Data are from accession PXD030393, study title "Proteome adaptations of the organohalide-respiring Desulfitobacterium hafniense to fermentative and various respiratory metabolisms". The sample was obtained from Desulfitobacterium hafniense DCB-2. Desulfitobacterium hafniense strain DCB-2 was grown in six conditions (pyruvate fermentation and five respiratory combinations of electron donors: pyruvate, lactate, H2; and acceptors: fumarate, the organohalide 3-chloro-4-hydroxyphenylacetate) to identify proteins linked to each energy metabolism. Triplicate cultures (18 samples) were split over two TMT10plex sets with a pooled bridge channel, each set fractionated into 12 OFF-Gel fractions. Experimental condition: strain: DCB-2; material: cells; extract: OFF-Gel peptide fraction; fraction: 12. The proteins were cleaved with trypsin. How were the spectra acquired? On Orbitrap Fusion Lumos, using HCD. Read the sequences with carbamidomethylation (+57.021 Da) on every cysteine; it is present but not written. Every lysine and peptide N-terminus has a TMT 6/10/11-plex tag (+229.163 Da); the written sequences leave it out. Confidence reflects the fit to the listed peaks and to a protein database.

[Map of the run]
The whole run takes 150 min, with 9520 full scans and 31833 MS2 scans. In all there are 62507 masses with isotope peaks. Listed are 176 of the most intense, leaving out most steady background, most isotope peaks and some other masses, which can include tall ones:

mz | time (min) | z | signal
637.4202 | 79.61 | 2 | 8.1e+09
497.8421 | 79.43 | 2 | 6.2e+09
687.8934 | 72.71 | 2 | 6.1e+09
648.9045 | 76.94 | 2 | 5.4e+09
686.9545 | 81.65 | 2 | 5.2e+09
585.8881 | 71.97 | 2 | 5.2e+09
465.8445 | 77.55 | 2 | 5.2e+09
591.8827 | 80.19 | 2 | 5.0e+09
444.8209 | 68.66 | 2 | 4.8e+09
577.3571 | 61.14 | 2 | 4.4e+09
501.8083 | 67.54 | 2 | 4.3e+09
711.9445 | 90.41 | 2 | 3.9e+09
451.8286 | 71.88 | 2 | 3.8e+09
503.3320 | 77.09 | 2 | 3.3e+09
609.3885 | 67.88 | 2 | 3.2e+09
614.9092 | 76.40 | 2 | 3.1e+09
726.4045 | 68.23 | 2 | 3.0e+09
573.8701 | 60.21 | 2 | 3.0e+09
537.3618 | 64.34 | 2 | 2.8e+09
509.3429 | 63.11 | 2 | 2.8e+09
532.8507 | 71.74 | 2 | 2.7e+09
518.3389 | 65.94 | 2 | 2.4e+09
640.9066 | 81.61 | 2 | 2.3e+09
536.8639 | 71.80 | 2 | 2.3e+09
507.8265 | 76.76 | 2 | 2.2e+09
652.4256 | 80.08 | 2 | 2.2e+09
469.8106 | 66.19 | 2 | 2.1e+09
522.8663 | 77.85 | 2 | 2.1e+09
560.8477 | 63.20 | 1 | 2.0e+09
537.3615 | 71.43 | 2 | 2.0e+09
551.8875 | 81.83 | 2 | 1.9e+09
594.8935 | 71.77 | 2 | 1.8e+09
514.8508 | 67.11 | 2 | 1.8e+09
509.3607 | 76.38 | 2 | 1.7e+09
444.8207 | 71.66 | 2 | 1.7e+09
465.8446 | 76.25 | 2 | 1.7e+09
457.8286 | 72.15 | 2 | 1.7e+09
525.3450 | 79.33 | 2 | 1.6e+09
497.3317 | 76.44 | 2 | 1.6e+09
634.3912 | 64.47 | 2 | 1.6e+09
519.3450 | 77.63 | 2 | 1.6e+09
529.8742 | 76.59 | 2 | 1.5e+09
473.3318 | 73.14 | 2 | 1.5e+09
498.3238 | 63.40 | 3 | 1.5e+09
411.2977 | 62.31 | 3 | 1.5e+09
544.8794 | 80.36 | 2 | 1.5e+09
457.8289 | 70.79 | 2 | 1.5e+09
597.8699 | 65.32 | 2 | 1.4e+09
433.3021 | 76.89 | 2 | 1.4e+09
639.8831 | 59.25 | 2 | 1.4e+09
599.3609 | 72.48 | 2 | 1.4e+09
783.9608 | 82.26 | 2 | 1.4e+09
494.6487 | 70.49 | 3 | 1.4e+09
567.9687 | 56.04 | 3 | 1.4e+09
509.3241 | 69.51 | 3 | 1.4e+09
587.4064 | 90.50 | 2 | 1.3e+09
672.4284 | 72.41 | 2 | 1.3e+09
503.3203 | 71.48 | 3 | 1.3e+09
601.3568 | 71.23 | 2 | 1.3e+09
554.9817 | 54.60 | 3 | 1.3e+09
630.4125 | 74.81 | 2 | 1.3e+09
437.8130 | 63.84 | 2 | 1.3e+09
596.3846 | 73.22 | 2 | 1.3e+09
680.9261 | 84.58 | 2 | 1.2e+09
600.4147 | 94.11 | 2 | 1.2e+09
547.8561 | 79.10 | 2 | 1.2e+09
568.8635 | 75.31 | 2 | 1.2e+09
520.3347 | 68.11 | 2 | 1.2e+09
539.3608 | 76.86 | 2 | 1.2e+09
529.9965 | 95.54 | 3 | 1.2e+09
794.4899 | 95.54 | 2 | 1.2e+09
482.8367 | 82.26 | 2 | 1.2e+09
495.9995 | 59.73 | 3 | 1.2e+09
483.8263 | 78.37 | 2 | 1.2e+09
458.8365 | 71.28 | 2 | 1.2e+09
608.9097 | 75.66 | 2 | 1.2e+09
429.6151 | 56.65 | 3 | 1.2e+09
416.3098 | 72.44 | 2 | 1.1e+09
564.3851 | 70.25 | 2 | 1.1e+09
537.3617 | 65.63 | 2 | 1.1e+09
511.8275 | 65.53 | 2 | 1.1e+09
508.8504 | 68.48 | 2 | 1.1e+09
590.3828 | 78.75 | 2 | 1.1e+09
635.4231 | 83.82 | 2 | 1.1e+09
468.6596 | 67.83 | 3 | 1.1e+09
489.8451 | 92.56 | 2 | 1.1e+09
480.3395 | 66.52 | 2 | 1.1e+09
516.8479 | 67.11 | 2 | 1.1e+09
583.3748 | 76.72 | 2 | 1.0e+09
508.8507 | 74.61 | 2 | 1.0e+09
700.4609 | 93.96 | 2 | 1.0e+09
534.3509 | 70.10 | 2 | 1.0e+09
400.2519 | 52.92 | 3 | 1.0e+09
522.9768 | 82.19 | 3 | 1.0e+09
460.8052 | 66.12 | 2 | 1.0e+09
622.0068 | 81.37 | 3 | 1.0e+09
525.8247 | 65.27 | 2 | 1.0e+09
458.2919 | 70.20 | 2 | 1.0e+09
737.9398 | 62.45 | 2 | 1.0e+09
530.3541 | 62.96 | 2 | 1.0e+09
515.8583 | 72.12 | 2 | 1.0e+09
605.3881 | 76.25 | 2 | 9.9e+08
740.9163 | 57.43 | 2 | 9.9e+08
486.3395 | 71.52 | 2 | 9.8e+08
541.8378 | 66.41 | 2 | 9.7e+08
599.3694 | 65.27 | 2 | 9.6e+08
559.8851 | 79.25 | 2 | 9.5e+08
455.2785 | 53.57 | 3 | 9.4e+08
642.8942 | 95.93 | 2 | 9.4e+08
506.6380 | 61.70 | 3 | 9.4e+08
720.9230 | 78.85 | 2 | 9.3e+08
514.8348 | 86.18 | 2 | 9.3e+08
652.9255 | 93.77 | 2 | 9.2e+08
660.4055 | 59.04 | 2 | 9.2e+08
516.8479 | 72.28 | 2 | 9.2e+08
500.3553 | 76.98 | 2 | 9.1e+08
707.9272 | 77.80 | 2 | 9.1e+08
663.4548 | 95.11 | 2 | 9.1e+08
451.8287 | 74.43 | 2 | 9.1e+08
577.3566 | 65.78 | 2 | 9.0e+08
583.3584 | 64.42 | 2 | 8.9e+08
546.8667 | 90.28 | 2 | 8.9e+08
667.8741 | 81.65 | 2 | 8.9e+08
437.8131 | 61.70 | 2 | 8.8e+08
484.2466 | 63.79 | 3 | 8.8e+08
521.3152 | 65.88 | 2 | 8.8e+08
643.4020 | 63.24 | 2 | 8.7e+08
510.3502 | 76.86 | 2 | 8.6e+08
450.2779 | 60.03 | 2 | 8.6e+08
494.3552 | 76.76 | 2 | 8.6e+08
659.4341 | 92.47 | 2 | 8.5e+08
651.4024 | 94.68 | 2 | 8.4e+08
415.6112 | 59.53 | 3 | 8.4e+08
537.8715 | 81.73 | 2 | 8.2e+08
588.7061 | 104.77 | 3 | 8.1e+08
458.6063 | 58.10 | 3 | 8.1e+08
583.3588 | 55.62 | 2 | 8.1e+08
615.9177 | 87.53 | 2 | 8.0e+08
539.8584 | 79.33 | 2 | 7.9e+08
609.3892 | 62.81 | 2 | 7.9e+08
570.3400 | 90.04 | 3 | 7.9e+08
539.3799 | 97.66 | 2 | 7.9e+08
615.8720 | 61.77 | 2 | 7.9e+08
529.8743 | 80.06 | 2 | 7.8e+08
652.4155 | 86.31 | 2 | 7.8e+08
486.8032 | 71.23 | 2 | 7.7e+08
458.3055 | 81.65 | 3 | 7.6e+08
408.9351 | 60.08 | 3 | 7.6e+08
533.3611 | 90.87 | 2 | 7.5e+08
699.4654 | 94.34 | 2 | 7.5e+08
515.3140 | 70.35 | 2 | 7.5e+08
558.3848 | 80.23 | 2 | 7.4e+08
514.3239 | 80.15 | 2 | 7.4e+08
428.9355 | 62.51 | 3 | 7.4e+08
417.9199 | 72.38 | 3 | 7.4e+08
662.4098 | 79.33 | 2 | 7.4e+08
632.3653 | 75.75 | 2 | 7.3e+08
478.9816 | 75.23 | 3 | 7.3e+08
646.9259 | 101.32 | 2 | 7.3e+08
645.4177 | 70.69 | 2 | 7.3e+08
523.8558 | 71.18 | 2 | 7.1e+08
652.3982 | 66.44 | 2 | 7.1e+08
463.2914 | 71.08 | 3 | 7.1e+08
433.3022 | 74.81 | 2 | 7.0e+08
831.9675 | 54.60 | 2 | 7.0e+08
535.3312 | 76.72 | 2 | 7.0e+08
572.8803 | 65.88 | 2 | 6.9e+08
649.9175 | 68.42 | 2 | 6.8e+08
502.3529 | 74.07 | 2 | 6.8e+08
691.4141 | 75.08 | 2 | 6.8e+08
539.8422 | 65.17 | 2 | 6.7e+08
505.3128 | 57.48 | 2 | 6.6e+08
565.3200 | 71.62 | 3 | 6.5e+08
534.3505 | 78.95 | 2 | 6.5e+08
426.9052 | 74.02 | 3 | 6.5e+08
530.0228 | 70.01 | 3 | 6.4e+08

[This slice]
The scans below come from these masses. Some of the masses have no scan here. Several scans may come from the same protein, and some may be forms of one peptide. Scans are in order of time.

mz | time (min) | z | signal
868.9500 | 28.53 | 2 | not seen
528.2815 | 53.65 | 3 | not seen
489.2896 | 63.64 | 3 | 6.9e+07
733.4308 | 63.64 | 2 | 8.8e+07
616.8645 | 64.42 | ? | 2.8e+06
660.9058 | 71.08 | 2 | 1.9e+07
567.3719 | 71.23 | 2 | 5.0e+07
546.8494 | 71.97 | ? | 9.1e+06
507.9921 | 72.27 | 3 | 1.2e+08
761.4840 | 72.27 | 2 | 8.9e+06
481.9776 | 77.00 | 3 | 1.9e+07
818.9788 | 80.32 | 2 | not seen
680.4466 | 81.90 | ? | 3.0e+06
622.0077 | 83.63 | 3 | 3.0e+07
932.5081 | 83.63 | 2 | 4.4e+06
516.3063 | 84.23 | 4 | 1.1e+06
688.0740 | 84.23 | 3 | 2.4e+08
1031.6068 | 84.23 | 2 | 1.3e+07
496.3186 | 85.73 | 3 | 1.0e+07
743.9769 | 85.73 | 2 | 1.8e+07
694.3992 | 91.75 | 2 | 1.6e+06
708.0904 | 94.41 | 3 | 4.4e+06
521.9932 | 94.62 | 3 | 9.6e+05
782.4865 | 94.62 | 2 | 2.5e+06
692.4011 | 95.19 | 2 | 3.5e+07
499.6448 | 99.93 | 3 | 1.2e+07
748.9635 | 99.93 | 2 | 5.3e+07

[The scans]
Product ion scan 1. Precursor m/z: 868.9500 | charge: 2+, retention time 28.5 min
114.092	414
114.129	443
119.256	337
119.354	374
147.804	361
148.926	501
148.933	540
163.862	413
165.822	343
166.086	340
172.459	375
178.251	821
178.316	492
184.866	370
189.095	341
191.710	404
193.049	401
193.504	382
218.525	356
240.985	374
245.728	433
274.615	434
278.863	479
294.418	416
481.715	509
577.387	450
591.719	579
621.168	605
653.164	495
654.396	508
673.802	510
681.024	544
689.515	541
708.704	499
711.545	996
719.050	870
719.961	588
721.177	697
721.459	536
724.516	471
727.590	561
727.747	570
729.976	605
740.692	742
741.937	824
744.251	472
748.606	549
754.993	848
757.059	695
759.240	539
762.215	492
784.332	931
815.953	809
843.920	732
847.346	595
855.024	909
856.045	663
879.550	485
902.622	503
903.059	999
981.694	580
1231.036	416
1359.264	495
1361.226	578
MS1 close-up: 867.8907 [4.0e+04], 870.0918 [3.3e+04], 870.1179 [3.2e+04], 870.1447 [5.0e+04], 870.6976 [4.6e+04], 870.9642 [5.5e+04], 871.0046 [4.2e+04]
First choice: not identified

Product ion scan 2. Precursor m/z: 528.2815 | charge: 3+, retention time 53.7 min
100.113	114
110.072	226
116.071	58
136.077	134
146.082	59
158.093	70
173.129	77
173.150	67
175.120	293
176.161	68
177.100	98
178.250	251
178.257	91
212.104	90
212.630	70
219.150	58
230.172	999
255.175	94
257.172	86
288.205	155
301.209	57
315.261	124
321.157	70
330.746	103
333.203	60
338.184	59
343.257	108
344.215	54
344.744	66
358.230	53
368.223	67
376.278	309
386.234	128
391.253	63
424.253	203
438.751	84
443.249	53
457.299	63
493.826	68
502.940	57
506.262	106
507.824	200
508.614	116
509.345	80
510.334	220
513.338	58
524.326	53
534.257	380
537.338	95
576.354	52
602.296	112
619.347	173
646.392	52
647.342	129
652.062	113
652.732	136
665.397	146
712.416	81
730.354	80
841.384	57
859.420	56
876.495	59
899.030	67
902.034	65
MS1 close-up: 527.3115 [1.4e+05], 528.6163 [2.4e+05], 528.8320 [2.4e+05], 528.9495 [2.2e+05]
First choice: HGLSTQQTYYR
Est. probability: 99%
Protein: Aldo/keto reductase (Dhaf_2587, B8FVA5)
Fragment annotation: imm(H) at 110.072, imm(Y) at 136.077, y1-NH3 at 158.093, y1 at 175.120, b2 2+ at 212.630, whole tag at 230.172, y2-NH3 at 321.157, y2 at 338.184, b2 at 424.253, a3 at 509.345, b3 at 537.338, y4 at 602.296, y5 at 730.354, y6-NH3 at 841.384

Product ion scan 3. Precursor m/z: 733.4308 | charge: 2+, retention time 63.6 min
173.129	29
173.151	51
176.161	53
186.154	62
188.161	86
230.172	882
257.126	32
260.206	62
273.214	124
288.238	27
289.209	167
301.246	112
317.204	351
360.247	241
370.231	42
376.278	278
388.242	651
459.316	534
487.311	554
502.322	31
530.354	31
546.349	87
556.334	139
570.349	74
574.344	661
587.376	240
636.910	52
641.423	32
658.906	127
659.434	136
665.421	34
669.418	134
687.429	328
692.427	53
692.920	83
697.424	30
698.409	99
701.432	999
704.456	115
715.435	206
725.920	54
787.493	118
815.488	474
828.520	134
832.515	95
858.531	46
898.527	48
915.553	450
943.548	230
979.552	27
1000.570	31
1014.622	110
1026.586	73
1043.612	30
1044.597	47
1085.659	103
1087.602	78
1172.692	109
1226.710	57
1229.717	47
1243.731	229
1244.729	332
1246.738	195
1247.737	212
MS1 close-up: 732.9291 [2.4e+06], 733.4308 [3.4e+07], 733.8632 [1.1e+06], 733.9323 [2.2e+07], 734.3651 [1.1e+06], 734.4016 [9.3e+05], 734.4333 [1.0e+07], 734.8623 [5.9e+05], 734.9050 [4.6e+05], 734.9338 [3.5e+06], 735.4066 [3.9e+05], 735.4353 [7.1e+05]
First choice: SAVSLQQM(+15.99)K
Est. probability: 99%
Protein: Septum site-determining protein MinD (Dhaf_4346, B8FUT1)
Fragment annotation: whole tag at 230.172, int QQ at 257.126, a1 at 289.209, b1 at 317.204, a2 at 360.247, b2-H2O at 370.231, y1 at 376.278, b2 at 388.242, a3 at 459.316, b3 at 487.311, a4 at 546.349, b4-H2O at 556.334, b4 at 574.344, y3-CH4SO at 587.376, a5 at 659.434, b5-H2O at 669.418, b5 at 687.429, parent-CH4SO 2+ at 701.432, y4-CH4SO at 715.435, a6 at 787.493, b6 at 815.488, y5-CH4SO at 828.520, a7 at 915.553, b7 at 943.548, y6 at 979.552, y7-CH4SO at 1014.622, b8-CH4SO at 1026.586, y8-CH4SO at 1085.659

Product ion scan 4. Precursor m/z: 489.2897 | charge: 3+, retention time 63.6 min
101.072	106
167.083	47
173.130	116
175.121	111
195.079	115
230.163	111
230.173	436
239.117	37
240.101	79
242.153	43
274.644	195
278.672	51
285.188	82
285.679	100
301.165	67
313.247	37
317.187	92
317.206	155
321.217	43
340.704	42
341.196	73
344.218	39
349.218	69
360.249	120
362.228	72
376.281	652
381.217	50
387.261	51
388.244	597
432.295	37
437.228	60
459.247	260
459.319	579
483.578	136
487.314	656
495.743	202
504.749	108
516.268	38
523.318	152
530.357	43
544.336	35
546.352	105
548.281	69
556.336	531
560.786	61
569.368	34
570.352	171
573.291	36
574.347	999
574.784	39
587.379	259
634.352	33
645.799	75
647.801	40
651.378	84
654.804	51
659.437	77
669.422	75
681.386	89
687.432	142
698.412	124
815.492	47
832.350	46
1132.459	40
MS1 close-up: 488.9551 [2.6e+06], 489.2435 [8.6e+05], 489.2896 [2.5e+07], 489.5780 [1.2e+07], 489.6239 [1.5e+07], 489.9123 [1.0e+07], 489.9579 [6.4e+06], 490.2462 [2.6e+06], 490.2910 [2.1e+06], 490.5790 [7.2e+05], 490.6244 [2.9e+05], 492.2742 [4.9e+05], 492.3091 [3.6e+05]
Same neutral mass as scan 3, at another charge and at about the same time. The peaks in common include scan 3's b1, b2, b3, b4, b5, b6 and y1.
First choice: SAVSLQQM(+15.99)K
Est. probability: 99%
Protein: Septum site-determining protein MinD (Dhaf_4346, B8FUT1)
Fragment annotation: imm(Q) at 101.072, whole tag at 230.173, int LQ at 242.153, b1 at 317.206, a2 at 360.249, y1 at 376.281, b2 at 388.244, a3 at 459.319, b3 at 487.314, y2 at 523.318, a4 at 546.352, b4-H2O at 556.336, b4 at 574.347, y3-CH4SO at 587.379, y3-NH3 at 634.352, y3 at 651.378, a5 at 659.437, b5-H2O at 669.422, b5 at 687.432, b6 at 815.492

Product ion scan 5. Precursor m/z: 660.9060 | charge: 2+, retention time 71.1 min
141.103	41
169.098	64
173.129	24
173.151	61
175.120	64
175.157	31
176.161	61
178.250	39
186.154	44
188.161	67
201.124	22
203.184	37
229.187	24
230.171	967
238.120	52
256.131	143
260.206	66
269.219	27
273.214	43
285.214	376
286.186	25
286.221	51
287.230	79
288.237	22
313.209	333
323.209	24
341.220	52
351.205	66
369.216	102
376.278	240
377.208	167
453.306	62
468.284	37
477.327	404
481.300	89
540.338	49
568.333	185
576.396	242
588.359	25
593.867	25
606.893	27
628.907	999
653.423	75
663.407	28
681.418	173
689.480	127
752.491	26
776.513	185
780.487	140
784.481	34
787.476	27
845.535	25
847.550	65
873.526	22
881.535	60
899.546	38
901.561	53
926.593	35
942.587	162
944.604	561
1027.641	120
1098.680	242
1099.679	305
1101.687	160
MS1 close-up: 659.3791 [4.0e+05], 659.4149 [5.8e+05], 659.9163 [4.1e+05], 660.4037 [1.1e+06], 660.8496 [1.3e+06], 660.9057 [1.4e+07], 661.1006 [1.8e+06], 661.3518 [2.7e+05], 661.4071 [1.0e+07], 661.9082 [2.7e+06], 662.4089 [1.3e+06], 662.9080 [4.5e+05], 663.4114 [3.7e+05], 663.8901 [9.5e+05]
First choice: M(+15.99)PASLVTK
Est. probability: 99%
Protein: Aldo/keto reductase (Dhaf_2587, B8FVA5)
Fragment annotation: whole tag at 230.171, int PAS-H2O at 238.120, int PAS at 256.131, int PASL at 369.216, y1 at 376.278, b1 at 377.208, int PASLV at 468.284, y2 at 477.327, b3-CH4SO at 481.300, b4-CH4SO at 568.333, y3 at 576.396, parent-CH4SO 2+ at 628.907, b5-CH4SO at 681.418, y4 at 689.480, y5 at 776.513, b6-CH4SO at 780.487, y6 at 847.550, b7-CH4SO at 881.535, y7-H2O at 926.593, y7 at 944.604

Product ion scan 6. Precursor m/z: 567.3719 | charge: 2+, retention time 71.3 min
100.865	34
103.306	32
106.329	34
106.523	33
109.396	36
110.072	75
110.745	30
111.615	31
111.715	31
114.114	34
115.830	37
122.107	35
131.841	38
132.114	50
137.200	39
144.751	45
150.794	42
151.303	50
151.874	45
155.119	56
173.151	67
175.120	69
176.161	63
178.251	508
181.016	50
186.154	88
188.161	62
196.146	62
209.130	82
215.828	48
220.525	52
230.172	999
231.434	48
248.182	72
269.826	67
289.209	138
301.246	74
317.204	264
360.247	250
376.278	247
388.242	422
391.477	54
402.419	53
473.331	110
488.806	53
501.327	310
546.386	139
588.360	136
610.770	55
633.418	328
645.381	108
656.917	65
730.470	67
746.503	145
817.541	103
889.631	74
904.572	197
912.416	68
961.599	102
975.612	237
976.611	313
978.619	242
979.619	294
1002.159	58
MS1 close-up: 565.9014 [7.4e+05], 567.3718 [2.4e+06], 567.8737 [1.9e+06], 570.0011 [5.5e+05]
First choice: SAISGLK
Est. probability: 99%
Protein: Flagellar hook protein FlgE (Dhaf_4124, B8FTP1)
Fragment annotation: whole tag at 230.172, a1 at 289.209, b1 at 317.204, a2 at 360.247, y1 at 376.278, b2 at 388.242, a3 at 473.331, b3 at 501.327, y3 at 546.386, b4 at 588.360, y4 at 633.418, b5 at 645.381, y5 at 746.503, y6 at 817.541

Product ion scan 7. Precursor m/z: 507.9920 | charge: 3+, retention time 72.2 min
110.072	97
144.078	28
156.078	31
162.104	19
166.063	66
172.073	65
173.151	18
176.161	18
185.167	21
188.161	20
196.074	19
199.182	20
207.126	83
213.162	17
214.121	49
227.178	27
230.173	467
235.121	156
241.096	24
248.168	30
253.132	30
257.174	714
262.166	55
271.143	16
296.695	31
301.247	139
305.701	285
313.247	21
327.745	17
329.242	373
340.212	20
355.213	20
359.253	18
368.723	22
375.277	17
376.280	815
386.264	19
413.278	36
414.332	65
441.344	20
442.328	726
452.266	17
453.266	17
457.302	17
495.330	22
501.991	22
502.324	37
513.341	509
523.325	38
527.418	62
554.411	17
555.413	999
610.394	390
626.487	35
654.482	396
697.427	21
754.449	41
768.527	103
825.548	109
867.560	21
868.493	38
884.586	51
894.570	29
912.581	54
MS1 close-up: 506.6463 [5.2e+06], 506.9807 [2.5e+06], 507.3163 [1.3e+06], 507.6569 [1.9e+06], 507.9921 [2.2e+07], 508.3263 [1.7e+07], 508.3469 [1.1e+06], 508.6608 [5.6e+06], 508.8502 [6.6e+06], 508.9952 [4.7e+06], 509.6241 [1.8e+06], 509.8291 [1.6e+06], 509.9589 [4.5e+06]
First choice: VILVNGSPHK
Est. probability: 99%
Protein: NADPH-dependent FMN reductase (Dhaf_2588, B8FVA6)
Fragment annotation: imm(H) at 110.072, int NG-CO at 144.078, int NG at 172.073, int LV-CO at 185.167, int IL-CO at 199.182, int PH-CO at 207.126, int LV at 213.162, int VN at 214.121, int IL at 227.178, whole tag at 230.173, int PH at 235.121, y2 2+ at 257.174, int VNG at 271.143, a1 at 301.247, y3 2+ at 305.701, b1 at 329.242, y4-H2O 2+ at 340.212, y1-NH3 at 359.253, y5-H2O 2+ at 368.723, y1 at 376.280, a2 at 414.332, b2 at 442.328, y2-H2O at 495.330, parent-H2O 3+ at 501.991, parent-NH3 3+ at 502.324, y2 at 513.341, a3 at 527.418, b3 at 555.413, y3 at 610.394, a4 at 626.487, b4 at 654.482, y4 at 697.427, y5 at 754.449, b5 at 768.527, b6 at 825.548, y6 at 868.493, a7 at 884.586, b7-H2O at 894.570, b7 at 912.581

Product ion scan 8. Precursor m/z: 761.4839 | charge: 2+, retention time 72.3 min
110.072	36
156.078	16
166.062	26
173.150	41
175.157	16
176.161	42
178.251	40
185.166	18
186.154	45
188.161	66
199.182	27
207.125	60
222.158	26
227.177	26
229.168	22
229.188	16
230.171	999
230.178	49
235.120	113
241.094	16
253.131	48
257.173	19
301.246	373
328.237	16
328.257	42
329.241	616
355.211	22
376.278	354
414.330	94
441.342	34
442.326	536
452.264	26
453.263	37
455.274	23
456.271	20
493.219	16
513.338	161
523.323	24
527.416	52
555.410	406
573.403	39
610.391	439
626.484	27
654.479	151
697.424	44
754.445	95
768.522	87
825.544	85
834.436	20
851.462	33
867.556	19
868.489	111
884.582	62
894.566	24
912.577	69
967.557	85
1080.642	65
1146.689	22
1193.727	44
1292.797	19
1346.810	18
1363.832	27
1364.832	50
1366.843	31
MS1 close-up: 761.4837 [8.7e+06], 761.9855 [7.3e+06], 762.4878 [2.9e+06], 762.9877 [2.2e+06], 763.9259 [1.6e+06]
The same neutral mass as scan 7, in a different charge state and at about the same time. Shared peaks include that scan's b6, b7, y1, y2, y3, y4, y5 and y6.
First choice: VILVNGSPHK
Est. probability: 99%
Protein: NADPH-dependent FMN reductase (Dhaf_2588, B8FVA6)
Fragment annotation: imm(H) at 110.072, int IL-CO at 199.182, int PH-CO at 207.125, int IL at 227.177, whole tag at 230.171, int PH at 235.120, a1 at 301.246, b1 at 329.241, y1 at 376.278, a2 at 414.330, b2 at 442.326, y2 at 513.338, a3 at 527.416, b3 at 555.410, y3 at 610.391, a4 at 626.484, b4 at 654.479, y4 at 697.424, y5 at 754.445, b5 at 768.522, b6 at 825.544, y6-NH3 at 851.462, y6 at 868.489, a7 at 884.582, b7-H2O at 894.566, b7 at 912.577, y7 at 967.557, y8 at 1080.642, b9 at 1146.689, y9 at 1193.727

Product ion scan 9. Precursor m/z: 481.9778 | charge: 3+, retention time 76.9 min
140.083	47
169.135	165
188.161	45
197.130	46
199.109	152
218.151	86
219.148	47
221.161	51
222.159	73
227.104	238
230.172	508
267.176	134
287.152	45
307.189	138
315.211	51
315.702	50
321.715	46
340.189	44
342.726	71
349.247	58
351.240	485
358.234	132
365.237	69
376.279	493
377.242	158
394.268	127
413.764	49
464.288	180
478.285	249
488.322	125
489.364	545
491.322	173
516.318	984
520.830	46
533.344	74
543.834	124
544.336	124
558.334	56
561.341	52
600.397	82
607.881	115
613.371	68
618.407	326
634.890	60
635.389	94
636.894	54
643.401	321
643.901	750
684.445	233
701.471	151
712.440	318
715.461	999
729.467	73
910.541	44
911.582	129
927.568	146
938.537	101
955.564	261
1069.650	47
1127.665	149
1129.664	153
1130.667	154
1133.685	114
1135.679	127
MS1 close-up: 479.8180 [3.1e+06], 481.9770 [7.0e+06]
First choice: FRPVPEIK
Est. probability: 99%
Protein: Alkaline-shock protein (Dhaf_3506, B8FQ63)
Fragment annotation: int PV-CO at 169.135, int PV at 197.130, int PE-CO at 199.109, int PE at 227.104, whole tag at 230.172, b2 2+ at 267.176, b3-NH3 2+ at 307.189, b3 2+ at 315.702, int PEI at 340.189, a1 at 349.247, y4 2+ at 358.234, b4 2+ at 365.237, y1 at 376.279, b1 at 377.242, b5 2+ at 413.764, b6 2+ at 478.285, y2 at 489.364, b2-NH3 at 516.318, b2 at 533.344, y3-H2O at 600.397, b3-NH3 at 613.371, y3 at 618.407, a4 at 701.471, b4-NH3 at 712.440, y4 at 715.461, b4 at 729.467, y6 at 911.582, a6 at 927.568, b6-NH3 at 938.537, b6 at 955.564

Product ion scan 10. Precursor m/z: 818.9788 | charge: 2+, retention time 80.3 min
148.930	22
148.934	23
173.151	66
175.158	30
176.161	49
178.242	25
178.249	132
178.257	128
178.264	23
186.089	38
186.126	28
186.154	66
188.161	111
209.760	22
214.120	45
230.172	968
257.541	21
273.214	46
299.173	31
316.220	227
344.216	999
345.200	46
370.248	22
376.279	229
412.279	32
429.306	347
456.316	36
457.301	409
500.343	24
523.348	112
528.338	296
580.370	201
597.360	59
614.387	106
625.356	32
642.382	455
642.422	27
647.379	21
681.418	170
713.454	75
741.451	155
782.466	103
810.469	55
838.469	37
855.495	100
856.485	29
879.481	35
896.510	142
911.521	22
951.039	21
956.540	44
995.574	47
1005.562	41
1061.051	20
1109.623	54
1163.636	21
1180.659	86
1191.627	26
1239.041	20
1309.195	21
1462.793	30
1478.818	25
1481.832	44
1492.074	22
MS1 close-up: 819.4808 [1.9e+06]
First choice: NIANVNTTGFK
Est. probability: 99%
Protein: Flagellar hook protein FlgE (Dhaf_4124, B8FTP1)
Fragment annotation: int AN at 186.089, int NV-CO at 186.126, int NV at 214.120, whole tag at 230.172, int IAN at 299.173, a1 at 316.220, b1 at 344.216, y1 at 376.279, a2 at 429.306, b2 at 457.301, a3 at 500.343, y2 at 523.348, b3 at 528.338, y3 at 580.370, a4 at 614.387, b4-NH3 at 625.356, b4 at 642.382, y10 2+ at 647.379, y4 at 681.418, a5 at 713.454, b5 at 741.451, y5 at 782.466, parent-NH3 2+ at 810.469, b6-NH3 at 838.469, b6 at 855.495, y6-NH3 at 879.481, y6 at 896.510, b7 at 956.540, y7 at 995.574, y8 at 1109.623, y9-NH3 at 1163.636, y9 at 1180.659

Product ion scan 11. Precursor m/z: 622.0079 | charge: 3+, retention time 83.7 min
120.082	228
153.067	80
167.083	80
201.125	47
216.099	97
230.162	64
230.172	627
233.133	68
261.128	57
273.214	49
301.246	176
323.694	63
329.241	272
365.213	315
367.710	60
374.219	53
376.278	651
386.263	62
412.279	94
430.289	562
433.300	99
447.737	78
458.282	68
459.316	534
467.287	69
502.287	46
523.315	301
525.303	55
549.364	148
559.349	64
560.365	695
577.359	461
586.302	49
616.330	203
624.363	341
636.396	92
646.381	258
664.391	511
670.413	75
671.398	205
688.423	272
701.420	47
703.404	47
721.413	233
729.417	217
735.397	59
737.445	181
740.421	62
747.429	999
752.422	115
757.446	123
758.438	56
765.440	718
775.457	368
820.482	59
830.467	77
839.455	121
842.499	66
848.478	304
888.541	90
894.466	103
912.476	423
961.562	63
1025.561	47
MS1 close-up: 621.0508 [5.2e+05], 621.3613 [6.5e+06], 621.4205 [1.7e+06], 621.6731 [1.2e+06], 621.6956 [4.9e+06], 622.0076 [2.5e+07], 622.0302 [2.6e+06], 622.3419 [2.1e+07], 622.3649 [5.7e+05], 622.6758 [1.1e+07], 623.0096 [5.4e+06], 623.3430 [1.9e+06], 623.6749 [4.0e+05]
First choice: VTFSTM(+15.99)LSQTM(+15.99)K
Est. probability: 99%
Protein: Flagellar hook protein FlgE (Dhaf_4124, B8FTP1)
Fragment annotation: imm(F) at 120.082, int LS at 201.125, int SQ at 216.099, whole tag at 230.172, int M(+15.99)L-CO at 233.133, int M(+15.99)L at 261.128, a1 at 301.246, b1 at 329.241, y4-H2O 2+ at 367.710, y1 at 376.278, b2-H2O at 412.279, b2 at 430.289, y2-CH4SO at 459.316, y2 at 523.315, a3 at 549.364, b3-H2O at 559.349, y3-CH4SO at 560.365, b3 at 577.359, parent-NH3 3+ at 616.330, y3 at 624.363, a4 at 636.396, b4-H2O at 646.381, b4 at 664.391, y4-CH4SO at 688.423, y4-NH3 at 735.397, a5 at 737.445, b5-H2O at 747.429, y4 at 752.422, b5 at 765.440, y5-CH4SO at 775.457, y5 at 839.455, b6-CH4SO at 848.478, y6-CH4SO at 888.541, b6-H2O at 894.466, b6 at 912.476, b7-CH4SO at 961.562, b7 at 1025.561

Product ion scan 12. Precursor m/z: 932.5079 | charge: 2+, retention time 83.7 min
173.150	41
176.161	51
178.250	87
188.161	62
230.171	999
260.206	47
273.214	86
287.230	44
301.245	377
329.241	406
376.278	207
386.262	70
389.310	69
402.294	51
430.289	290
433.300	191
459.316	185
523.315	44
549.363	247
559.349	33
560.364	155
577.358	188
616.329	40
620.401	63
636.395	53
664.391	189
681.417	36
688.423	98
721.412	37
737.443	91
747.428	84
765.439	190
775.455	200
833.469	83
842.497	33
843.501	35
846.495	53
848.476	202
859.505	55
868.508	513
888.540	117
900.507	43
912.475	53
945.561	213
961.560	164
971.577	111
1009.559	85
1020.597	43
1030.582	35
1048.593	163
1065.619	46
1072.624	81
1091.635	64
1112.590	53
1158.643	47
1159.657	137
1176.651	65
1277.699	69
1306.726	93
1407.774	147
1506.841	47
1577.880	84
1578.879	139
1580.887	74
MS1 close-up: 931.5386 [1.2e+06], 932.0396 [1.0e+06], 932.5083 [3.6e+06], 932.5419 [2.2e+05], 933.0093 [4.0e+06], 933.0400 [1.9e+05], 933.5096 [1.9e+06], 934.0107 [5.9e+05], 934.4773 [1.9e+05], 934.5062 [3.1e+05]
The same neutral mass as scan 11, in a different charge state and at about the same time. Shared peaks include scan 11's b1, b2, b3, b4, b5, b6, y1 and y2.
First choice: VTFSTM(+15.99)LSQTM(+15.99)K
Est. probability: 99%
Protein: Flagellar hook protein FlgE (Dhaf_4124, B8FTP1)
Fragment annotation: whole tag at 230.171, a1 at 301.245, b1 at 329.241, y1 at 376.278, a2 at 402.294, b2 at 430.289, y2-CH4SO at 459.316, y2 at 523.315, a3 at 549.363, b3-H2O at 559.349, y3-CH4SO at 560.364, b3 at 577.358, a4 at 636.395, b4 at 664.391, y4-CH4SO at 688.423, a5 at 737.443, b5-H2O at 747.428, b5 at 765.439, y5-CH4SO at 775.455, b6-CH4SO at 848.476, y6-CH4SO at 888.540, parent-CH4SO 2+ at 900.507, b6 at 912.475, b7-CH4SO at 961.560, b8-CH4SO at 1048.593, b8 at 1112.590, b9-CH4SO at 1176.651, b10-CH4SO at 1277.699

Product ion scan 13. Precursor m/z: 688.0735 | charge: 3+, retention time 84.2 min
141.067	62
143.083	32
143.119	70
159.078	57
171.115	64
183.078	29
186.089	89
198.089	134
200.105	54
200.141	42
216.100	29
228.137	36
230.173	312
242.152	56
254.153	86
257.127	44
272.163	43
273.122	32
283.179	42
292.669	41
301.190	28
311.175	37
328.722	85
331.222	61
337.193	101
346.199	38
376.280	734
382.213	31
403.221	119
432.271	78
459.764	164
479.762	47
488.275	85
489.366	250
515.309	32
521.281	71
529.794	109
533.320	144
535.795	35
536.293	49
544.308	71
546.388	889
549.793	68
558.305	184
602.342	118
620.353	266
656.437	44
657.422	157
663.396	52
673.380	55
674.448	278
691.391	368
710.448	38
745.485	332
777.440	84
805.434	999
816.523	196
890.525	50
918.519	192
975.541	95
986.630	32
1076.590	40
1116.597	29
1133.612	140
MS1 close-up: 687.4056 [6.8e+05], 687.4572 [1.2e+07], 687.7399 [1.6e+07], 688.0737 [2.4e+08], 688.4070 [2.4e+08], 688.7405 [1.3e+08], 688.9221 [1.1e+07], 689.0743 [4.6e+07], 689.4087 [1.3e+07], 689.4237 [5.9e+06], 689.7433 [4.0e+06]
First choice: TTTSANIGTGLAAQGLK
Est. probability: 99%
Protein: Septum site-determining protein MinD (Dhaf_4346, B8FUT1)
Fragment annotation: int SA-H2O at 141.067, int AA at 143.083, int IG-CO at 143.119, int SA at 159.078, int IG at 171.115, int AN at 186.089, int GTG-H2O at 198.089, int AQ at 200.105, int NI-CO at 200.141, int GTG at 216.100, int NI at 228.137, whole tag at 230.173, int GLA at 242.152, int IGT-H2O at 254.153, int AQG at 257.127, int IGT at 272.163, int SAN at 273.122, b1 at 331.222, y1 at 376.280, b2 at 432.271, y2 at 489.366, b3-H2O at 515.309, b3 at 533.320, y3 at 546.388, b4-H2O at 602.342, b4 at 620.353, y4-H2O at 656.437, y4-NH3 at 657.422, a5 at 663.396, b5-H2O at 673.380, y4 at 674.448, b5 at 691.391, y5 at 745.485, a6 at 777.440, b6 at 805.434, y6 at 816.523, a7 at 890.525, b7 at 918.519, b8 at 975.541, y8 at 986.630, b9 at 1076.590, b10 at 1133.612

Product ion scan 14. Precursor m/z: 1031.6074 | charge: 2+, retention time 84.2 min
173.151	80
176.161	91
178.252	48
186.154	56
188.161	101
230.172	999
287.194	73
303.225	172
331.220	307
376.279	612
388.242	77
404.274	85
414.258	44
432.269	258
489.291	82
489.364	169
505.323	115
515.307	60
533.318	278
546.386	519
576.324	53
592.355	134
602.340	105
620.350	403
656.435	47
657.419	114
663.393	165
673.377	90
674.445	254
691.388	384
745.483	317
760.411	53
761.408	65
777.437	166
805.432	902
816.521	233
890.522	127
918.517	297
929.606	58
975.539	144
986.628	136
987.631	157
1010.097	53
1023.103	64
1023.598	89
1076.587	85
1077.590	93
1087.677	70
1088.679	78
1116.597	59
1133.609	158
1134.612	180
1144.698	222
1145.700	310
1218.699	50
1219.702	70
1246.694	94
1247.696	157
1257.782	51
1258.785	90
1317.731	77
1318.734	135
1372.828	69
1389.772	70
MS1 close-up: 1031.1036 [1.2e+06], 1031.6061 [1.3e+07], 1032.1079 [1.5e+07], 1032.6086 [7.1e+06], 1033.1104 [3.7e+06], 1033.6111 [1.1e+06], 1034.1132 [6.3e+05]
The same neutral mass as scan 13, in a different charge state and at about the same time. Recurring here: that scan's b10, y1, y2, y3, y4, y5, y6 and y8.
First choice: TTTSANIGTGLAAQGLK
Est. probability: 99%
Protein: Septum site-determining protein MinD (Dhaf_4346, B8FUT1)
Fragment annotation: whole tag at 230.172, a1 at 303.225, b1 at 331.220, y1 at 376.279, a2 at 404.274, b2-H2O at 414.258, b2 at 432.269, y2 at 489.364, a3 at 505.323, b3-H2O at 515.307, b3 at 533.318, y3 at 546.386, a4 at 592.355, b4-H2O at 602.340, b4 at 620.350, y4-H2O at 656.435, y4-NH3 at 657.419, a5 at 663.393, b5-H2O at 673.377, y4 at 674.445, b5 at 691.388, y5 at 745.483, a6 at 777.437, b6 at 805.432, y6 at 816.521, a7 at 890.522, b7 at 918.517, y7 at 929.606, b8 at 975.539, y8 at 986.628, y8 isotope at 987.631, parent-NH3 2+ at 1023.103, parent-NH3 2+ isotope at 1023.598, b9 at 1076.587, b9 isotope at 1077.590, y9 at 1087.677, y9 isotope at 1088.679, b10 at 1133.609, b10 isotope at 1134.612, y10 at 1144.698, y10 isotope at 1145.700, a11 at 1218.699, a11 isotope at 1219.702, b11 at 1246.694, y11 at 1257.782, b12 at 1317.731

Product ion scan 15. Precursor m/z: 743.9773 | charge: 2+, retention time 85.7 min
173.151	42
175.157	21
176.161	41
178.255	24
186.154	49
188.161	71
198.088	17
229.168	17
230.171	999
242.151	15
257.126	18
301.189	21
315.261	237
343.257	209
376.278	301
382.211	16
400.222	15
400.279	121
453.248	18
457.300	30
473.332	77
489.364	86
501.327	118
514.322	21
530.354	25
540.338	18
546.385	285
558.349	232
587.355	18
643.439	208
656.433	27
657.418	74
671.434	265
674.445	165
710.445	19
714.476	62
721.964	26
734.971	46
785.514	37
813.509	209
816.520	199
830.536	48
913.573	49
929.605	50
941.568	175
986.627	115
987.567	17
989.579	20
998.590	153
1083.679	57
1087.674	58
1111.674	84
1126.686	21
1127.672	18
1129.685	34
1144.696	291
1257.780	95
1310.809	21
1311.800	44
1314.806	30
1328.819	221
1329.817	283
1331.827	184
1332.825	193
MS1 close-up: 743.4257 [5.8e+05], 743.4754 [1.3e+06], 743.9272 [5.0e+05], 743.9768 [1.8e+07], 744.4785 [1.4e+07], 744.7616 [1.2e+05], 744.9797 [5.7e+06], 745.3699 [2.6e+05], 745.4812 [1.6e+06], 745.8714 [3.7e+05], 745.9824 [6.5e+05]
Compared with scan 13, the neutral mass is about 575.26 Da lighter. Recurring here: scan 13's y1, y2, y3, y4, y6 and y8. Shifted by that mass: that scan's b7 to 343.257 (b1 here), b8 to 400.279 (b2 here), b9 to 501.327 (b3 here), b10 to 558.349 (b4 here).
First choice: IGTGLAAQGLK
Est. probability: 99%
Protein: Septum site-determining protein MinD (Dhaf_4346, B8FUT1)
Fragment annotation: whole tag at 230.171, int GLA at 242.151, int AQG at 257.126, a1 at 315.261, b1 at 343.257, y1 at 376.278, b2 at 400.279, a3 at 473.332, y2 at 489.364, b3 at 501.327, a4 at 530.354, b4-H2O at 540.338, y3 at 546.385, b4 at 558.349, a5 at 643.439, y4-H2O at 656.433, y4-NH3 at 657.418, b5 at 671.434, y4 at 674.445, parent-H2O 2+ at 734.971, a7 at 785.514, b7 at 813.509, y6 at 816.520, a8 at 913.573, y7 at 929.605, b8 at 941.568, y8 at 986.627, b9 at 998.590, a10 at 1083.679, y9 at 1087.674, b10 at 1111.674, y10-H2O at 1126.686, y10-NH3 at 1127.672, y10 at 1144.696

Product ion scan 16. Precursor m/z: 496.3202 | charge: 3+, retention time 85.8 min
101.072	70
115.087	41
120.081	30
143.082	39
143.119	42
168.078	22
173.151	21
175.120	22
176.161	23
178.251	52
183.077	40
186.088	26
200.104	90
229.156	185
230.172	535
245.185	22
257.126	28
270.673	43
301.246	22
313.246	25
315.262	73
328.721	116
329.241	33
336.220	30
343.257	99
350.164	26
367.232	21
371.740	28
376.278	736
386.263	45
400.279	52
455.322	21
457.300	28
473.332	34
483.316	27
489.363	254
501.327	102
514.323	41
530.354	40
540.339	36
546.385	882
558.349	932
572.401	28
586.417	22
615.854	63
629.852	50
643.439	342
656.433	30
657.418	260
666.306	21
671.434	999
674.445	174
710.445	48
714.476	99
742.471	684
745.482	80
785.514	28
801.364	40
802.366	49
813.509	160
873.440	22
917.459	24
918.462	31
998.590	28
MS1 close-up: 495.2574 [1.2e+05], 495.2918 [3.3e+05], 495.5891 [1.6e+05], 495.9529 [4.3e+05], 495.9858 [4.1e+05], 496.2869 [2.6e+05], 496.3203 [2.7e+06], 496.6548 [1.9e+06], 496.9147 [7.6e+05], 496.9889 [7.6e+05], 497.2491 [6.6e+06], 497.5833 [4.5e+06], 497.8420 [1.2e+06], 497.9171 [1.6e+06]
Same neutral mass as scan 15, in a different charge state and at about the same time. The peaks in common include scan 15's b4, b5, b7, b9, y1, y2, y3 and y4.
First choice: IGTGLAAQGLK
Est. probability: 99%
Protein: Septum site-determining protein MinD (Dhaf_4346, B8FUT1)
Fragment annotation: imm(Q) at 101.072, int AA-CO at 115.087, int AA at 143.082, int QG at 186.088, int AQ at 200.104, whole tag at 230.172, y2 2+ at 245.185, int AQG at 257.126, a1 at 315.262, b1 at 343.257, y1 at 376.278, b2 at 400.279, a3 at 473.332, b3-H2O at 483.316, y2 at 489.363, b3 at 501.327, a4 at 530.354, b4-H2O at 540.339, y3 at 546.385, b4 at 558.349, a5 at 643.439, y4-H2O at 656.433, y4-NH3 at 657.418, b5 at 671.434, y4 at 674.445, a6 at 714.476, b6 at 742.471, y5 at 745.482, a7 at 785.514, b7 at 813.509, b9 at 998.590

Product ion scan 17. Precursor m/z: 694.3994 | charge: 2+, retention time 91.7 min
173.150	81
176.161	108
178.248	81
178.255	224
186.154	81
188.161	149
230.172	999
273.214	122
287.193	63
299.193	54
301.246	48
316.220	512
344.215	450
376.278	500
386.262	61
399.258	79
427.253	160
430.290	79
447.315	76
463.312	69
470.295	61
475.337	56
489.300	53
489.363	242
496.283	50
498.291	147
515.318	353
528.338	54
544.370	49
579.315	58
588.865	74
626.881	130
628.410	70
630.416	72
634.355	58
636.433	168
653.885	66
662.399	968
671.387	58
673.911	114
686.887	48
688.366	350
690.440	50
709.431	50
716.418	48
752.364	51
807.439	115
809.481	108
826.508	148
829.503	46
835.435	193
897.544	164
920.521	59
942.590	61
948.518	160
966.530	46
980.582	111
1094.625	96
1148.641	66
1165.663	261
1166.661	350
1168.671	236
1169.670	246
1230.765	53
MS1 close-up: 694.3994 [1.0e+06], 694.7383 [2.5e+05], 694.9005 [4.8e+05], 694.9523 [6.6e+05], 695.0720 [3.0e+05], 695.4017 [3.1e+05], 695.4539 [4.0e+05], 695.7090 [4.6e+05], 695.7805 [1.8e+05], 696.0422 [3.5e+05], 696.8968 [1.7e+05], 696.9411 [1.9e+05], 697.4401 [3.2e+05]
First choice: NM(+15.99)AW(+3.99)FLK
Est. probability: 90%
Protein: NADPH-dependent FMN reductase (Dhaf_2588, B8FVA6)
Fragment annotation: whole tag at 230.172, a1 at 316.220, b1 at 344.215, y1 at 376.278, b2-CH4SO at 427.253, y2 at 489.363, b3-CH4SO at 498.291, y3 at 636.433, parent-CH4SO 2+ at 662.399, b4-CH4SO at 688.366, b4 at 752.364, y4-NH3 at 809.481, y4 at 826.508, b5-CH4SO at 835.435, y5 at 897.544, b6-CH4SO at 948.518, y6-CH4SO at 980.582

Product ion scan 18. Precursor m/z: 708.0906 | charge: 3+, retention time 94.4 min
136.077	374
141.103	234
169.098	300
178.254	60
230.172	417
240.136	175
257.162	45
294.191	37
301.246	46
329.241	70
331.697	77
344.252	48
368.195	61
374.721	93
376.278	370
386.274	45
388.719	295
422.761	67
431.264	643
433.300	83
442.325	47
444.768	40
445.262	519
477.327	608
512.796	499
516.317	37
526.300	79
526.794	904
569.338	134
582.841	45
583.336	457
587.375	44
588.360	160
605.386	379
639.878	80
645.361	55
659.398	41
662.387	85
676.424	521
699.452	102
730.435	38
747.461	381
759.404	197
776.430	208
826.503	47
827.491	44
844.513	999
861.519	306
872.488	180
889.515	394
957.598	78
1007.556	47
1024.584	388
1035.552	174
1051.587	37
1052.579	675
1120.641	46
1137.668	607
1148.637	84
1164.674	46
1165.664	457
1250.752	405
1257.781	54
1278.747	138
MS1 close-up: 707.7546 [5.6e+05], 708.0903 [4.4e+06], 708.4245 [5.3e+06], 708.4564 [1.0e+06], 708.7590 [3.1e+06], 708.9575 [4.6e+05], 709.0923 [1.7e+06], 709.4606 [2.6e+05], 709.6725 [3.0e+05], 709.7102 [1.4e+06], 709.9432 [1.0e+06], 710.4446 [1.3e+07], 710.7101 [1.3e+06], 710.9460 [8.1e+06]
First choice: RFENLYLLPAAQTK
Est. probability: 99%
Protein: Septum site-determining protein MinD (Dhaf_4346, B8FUT1)
Fragment annotation: imm(Y) at 136.077, int PA-CO at 141.103, int PA at 169.098, whole tag at 230.172, int PAA at 240.136, y3-H2O 2+ at 294.191, b3 2+ at 331.697, int PAAQ at 368.195, y1 at 376.278, b1 at 386.274, b4 2+ at 388.719, y6 2+ at 422.761, b5 2+ at 445.262, y2 at 477.327, b2-NH3 at 516.317, b6 2+ at 526.794, b7 2+ at 583.336, y3-H2O at 587.375, y3-NH3 at 588.360, y3 at 605.386, b8 2+ at 639.878, b3-NH3 at 645.361, y4-NH3 at 659.398, b3 at 662.387, y4 at 676.424, y5-NH3 at 730.435, y5 at 747.461, b4-NH3 at 759.404, b4 at 776.430, y6-H2O at 826.503, y6-NH3 at 827.491, y6 at 844.513, a5 at 861.519, b5-NH3 at 872.488, b5 at 889.515, y7 at 957.598, a6 at 1024.584, b6-NH3 at 1035.552, b6 at 1052.579, a7 at 1137.668, b7-NH3 at 1148.637, b7 at 1165.664, a8 at 1250.752, b8 at 1278.747

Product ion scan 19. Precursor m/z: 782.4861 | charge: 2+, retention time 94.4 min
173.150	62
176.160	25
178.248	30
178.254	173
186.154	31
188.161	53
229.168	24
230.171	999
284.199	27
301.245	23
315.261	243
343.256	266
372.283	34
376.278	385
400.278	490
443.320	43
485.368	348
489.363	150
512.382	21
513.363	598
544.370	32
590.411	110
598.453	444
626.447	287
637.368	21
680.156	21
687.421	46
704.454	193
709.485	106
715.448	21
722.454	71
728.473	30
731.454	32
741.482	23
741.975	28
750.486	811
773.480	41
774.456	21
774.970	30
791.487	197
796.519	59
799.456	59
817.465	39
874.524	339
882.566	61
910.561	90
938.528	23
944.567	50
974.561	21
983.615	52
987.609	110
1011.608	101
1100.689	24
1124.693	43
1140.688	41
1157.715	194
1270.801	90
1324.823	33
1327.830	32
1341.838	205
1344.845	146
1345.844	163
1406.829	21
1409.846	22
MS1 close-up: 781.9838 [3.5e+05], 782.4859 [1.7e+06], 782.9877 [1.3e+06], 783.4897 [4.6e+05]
First choice: LGLIM(+15.99)SNTLK
Est. probability: 99%
Protein: histidine kinase (Dhaf_2790, B8FX95)
Fragment annotation: whole tag at 230.171, int GLI at 284.199, a1 at 315.261, b1 at 343.256, a2 at 372.283, y1 at 376.278, b2 at 400.278, a3 at 485.368, y2 at 489.363, b3 at 513.363, y3 at 590.411, a4 at 598.453, b4 at 626.447, y4 at 704.454, b5-CH4SO at 709.485, parent-CH4SO 2+ at 750.486, b5 at 773.480, y5-NH3 at 774.456, y5 at 791.487, b6-CH4SO at 796.519, y6-CH4SO at 874.524, b7-CH4SO at 910.561, y6 at 938.528, b7 at 974.561, y7-CH4SO at 987.609, b8-CH4SO at 1011.608, y8-CH4SO at 1100.689, b9-CH4SO at 1124.693, y9-CH4SO at 1157.715

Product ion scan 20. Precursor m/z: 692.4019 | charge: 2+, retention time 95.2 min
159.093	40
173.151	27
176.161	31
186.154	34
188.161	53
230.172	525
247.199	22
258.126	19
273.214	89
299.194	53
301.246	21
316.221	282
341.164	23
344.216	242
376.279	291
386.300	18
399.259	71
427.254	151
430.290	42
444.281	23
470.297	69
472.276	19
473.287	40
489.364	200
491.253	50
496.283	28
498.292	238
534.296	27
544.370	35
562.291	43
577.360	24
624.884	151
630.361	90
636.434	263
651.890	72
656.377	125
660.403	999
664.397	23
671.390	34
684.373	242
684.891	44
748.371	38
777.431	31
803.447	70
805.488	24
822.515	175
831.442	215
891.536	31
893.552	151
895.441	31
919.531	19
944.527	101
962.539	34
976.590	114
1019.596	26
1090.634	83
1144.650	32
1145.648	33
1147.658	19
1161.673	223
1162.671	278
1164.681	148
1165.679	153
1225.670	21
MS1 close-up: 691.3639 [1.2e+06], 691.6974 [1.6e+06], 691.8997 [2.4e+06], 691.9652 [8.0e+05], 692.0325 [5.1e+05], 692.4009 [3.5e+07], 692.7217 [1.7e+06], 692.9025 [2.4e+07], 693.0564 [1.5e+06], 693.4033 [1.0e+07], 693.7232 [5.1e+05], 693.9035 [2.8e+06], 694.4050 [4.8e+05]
Against scan 17, this peptide measures about 4.00 Da lighter. Shared peaks include scan 17's b1, y1, y2 and y3. Moved by the same mass: that scan's b4 to 748.371, y4 to 822.515, y5 to 893.552.
First choice: NM(+15.99)AWFLK
Est. probability: 99%
Protein: NADPH-dependent FMN reductase (Dhaf_2588, B8FVA6)
Fragment annotation: imm(W) at 159.093, whole tag at 230.172, a1 at 316.221, b1 at 344.216, y1 at 376.279, b2-CH4SO at 427.254, y2 at 489.364, b2 at 491.253, b3-CH4SO at 498.292, a3 at 534.296, b3 at 562.291, y3 at 636.434, parent-CH4SO 2+ at 660.403, b4-CH4SO at 684.373, b4 at 748.371, y4-NH3 at 805.488, y4 at 822.515, b5-CH4SO at 831.442, y5 at 893.552, b5 at 895.441, b6-CH4SO at 944.527, y6-CH4SO at 976.590

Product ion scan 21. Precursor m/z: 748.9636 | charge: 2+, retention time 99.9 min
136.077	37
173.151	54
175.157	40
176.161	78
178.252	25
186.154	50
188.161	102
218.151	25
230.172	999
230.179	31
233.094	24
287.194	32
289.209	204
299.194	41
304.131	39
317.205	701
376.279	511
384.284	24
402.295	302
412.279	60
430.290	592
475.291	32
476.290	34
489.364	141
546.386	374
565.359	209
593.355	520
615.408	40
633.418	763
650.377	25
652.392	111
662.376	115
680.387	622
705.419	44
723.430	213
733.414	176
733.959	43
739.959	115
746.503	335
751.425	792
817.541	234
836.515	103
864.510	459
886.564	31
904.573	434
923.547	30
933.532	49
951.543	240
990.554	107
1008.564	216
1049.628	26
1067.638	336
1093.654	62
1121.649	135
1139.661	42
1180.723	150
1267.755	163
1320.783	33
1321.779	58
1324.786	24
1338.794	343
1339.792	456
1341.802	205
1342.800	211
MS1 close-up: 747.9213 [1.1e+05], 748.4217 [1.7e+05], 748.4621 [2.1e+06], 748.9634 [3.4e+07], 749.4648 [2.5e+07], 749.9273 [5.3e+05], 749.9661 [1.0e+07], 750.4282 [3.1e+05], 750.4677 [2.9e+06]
Relative to scan 6, the neutral mass is about 363.18 Da heavier. Shared peaks include that scan's b1, y1, y3, y4, y5 and y6. Shifted by that mass: scan 6's b2 to 751.425 (b5 here), b3 to 864.510 (b6 here), b4 to 951.543 (b7 here), b5 to 1008.564 (b8 here).
First choice: SLYSAISGLK
Est. probability: 99%
Protein: Flagellar hook protein FlgE (Dhaf_4124, B8FTP1)
Fragment annotation: imm(Y) at 136.077, whole tag at 230.172, a1 at 289.209, b1 at 317.205, y1 at 376.279, a2 at 402.295, b2-H2O at 412.279, b2 at 430.290, y2 at 489.364, y3 at 546.386, a3 at 565.359, b3 at 593.355, y4-H2O at 615.408, y4 at 633.418, a4 at 652.392, b4-H2O at 662.376, b4 at 680.387, a5 at 723.430, b5-H2O at 733.414, parent-H2O 2+ at 739.959, y5 at 746.503, b5 at 751.425, y6 at 817.541, a6 at 836.515, b6 at 864.510, y7-H2O at 886.564, y7 at 904.573, a7 at 923.547, b7-H2O at 933.532, b7 at 951.543, b8-H2O at 990.554, b8 at 1008.564, y8-H2O at 1049.628, y8 at 1067.638, a9 at 1093.654, b9 at 1121.649, y9 at 1180.723

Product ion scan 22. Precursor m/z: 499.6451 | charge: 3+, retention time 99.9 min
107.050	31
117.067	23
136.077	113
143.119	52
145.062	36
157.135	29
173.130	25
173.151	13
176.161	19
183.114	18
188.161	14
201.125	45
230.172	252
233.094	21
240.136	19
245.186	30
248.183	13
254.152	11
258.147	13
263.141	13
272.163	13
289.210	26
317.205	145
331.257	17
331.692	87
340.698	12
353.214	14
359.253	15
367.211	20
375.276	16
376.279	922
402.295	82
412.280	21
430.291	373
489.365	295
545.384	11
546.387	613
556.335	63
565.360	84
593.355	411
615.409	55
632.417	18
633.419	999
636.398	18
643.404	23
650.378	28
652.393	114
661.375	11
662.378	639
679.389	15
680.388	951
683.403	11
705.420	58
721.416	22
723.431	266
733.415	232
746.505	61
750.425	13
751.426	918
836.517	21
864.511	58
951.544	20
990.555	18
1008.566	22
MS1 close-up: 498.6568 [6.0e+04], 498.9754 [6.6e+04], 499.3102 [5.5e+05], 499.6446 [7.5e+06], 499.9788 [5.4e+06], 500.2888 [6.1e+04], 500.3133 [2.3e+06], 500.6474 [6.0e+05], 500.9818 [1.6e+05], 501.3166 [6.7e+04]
Same neutral mass as scan 21, in a different charge state and at about the same time. The peaks in common include scan 21's b6, b7, b8, y1, y2, y3, y4 and y5.
First choice: SLYSAISGLK
Est. probability: 99%
Protein: Flagellar hook protein FlgE (Dhaf_4124, B8FTP1)
Fragment annotation: int SG-CO at 117.067, imm(Y) at 136.077, int SG at 145.062, int IS-CO at 173.130, int IS-H2O at 183.114, int IS at 201.125, whole tag at 230.172, int ISG-H2O at 240.136, y2 2+ at 245.186, int SAI-H2O at 254.152, int ISG at 258.147, int SAI at 272.163, a1 at 289.210, b1 at 317.205, y1-NH3 at 359.253, y1 at 376.279, a2 at 402.295, b2-H2O at 412.280, b2 at 430.291, y2 at 489.365, y3 at 546.387, a3 at 565.360, b3 at 593.355, y4-H2O at 615.409, y4 at 633.419, a4 at 652.393, b4-H2O at 662.378, b4 at 680.388, a5 at 723.431, b5-H2O at 733.415, y5 at 746.505, b5 at 751.426, a6 at 836.517, b6 at 864.511, b7 at 951.544, b8-H2O at 990.555, b8 at 1008.566

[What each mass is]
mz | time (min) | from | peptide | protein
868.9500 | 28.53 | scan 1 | unlabelled | -
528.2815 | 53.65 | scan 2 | HGLSTQQTYYR | Aldo/keto reductase (B8FVA5)
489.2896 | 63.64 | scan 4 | SAVSLQQM(+15.99)K | Septum site-determining protein MinD (B8FUT1)
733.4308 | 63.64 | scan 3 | SAVSLQQM(+15.99)K | Septum site-determining protein MinD (B8FUT1)
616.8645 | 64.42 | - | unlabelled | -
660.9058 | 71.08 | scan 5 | M(+15.99)PASLVTK | Aldo/keto reductase (B8FVA5)
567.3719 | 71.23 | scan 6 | SAISGLK | Flagellar hook protein FlgE (B8FTP1)
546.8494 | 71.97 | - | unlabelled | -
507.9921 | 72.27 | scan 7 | VILVNGSPHK | NADPH-dependent FMN reductase (B8FVA6)
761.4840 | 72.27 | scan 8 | VILVNGSPHK | NADPH-dependent FMN reductase (B8FVA6)
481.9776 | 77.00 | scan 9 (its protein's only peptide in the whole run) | FRPVPEIK | Alkaline-shock protein (B8FQ63) (rests on one peptide)
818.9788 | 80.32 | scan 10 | NIANVNTTGFK | Flagellar hook protein FlgE (B8FTP1)
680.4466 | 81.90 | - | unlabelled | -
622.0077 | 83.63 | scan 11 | VTFSTM(+15.99)LSQTM(+15.99)K | Flagellar hook protein FlgE (B8FTP1)
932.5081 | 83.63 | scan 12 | VTFSTM(+15.99)LSQTM(+15.99)K | Flagellar hook protein FlgE (B8FTP1)
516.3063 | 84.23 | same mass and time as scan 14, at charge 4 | TTTSANIGTGLAAQGLK | Septum site-determining protein MinD (B8FUT1)
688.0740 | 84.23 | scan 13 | TTTSANIGTGLAAQGLK | Septum site-determining protein MinD (B8FUT1)
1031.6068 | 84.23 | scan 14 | TTTSANIGTGLAAQGLK | Septum site-determining protein MinD (B8FUT1)
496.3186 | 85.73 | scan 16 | IGTGLAAQGLK | Septum site-determining protein MinD (B8FUT1)
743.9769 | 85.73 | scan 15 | IGTGLAAQGLK | Septum site-determining protein MinD (B8FUT1)
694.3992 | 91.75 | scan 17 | NM(+15.99)AW(+3.99)FLK | NADPH-dependent FMN reductase (B8FVA6)
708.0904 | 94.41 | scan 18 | RFENLYLLPAAQTK | Septum site-determining protein MinD (B8FUT1)
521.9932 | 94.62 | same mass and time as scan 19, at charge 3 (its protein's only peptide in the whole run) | LGLIM(+15.99)SNTLK | histidine kinase (B8FX95) (rests on one peptide)
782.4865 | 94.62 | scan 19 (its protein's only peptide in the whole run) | LGLIM(+15.99)SNTLK | histidine kinase (B8FX95) (rests on one peptide)
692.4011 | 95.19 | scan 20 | NM(+15.99)AWFLK | NADPH-dependent FMN reductase (B8FVA6)
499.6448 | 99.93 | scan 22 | SLYSAISGLK | Flagellar hook protein FlgE (B8FTP1)
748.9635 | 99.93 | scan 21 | SLYSAISGLK | Flagellar hook protein FlgE (B8FTP1)

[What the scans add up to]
- Scans 2 and 5: 2 peptides of Aldo/keto reductase (Dhaf_2587, B8FVA5). These scans cover residues 76-83 and 317-327 of its 368 residues.
- Scans 3, 4, 13, 14, 15, 16 and 18: 4 peptides of Septum site-determining protein MinD (Dhaf_4346, B8FUT1). These scans cover residues 17-33, 79-92 and 95-103 of its 264 residues.
- Scans 6, 10, 11, 12, 21 and 22: 4 peptides of Flagellar hook protein FlgE (Dhaf_4124, B8FTP1). These scans cover residues 4-13, 25-35 and 39-50 of its 426 residues.
- Scans 7, 8, 17 and 20: 2 peptides of NADPH-dependent FMN reductase (Dhaf_2588, B8FVA6). These scans cover residues 3-12 and 179-185 of its 210 residues.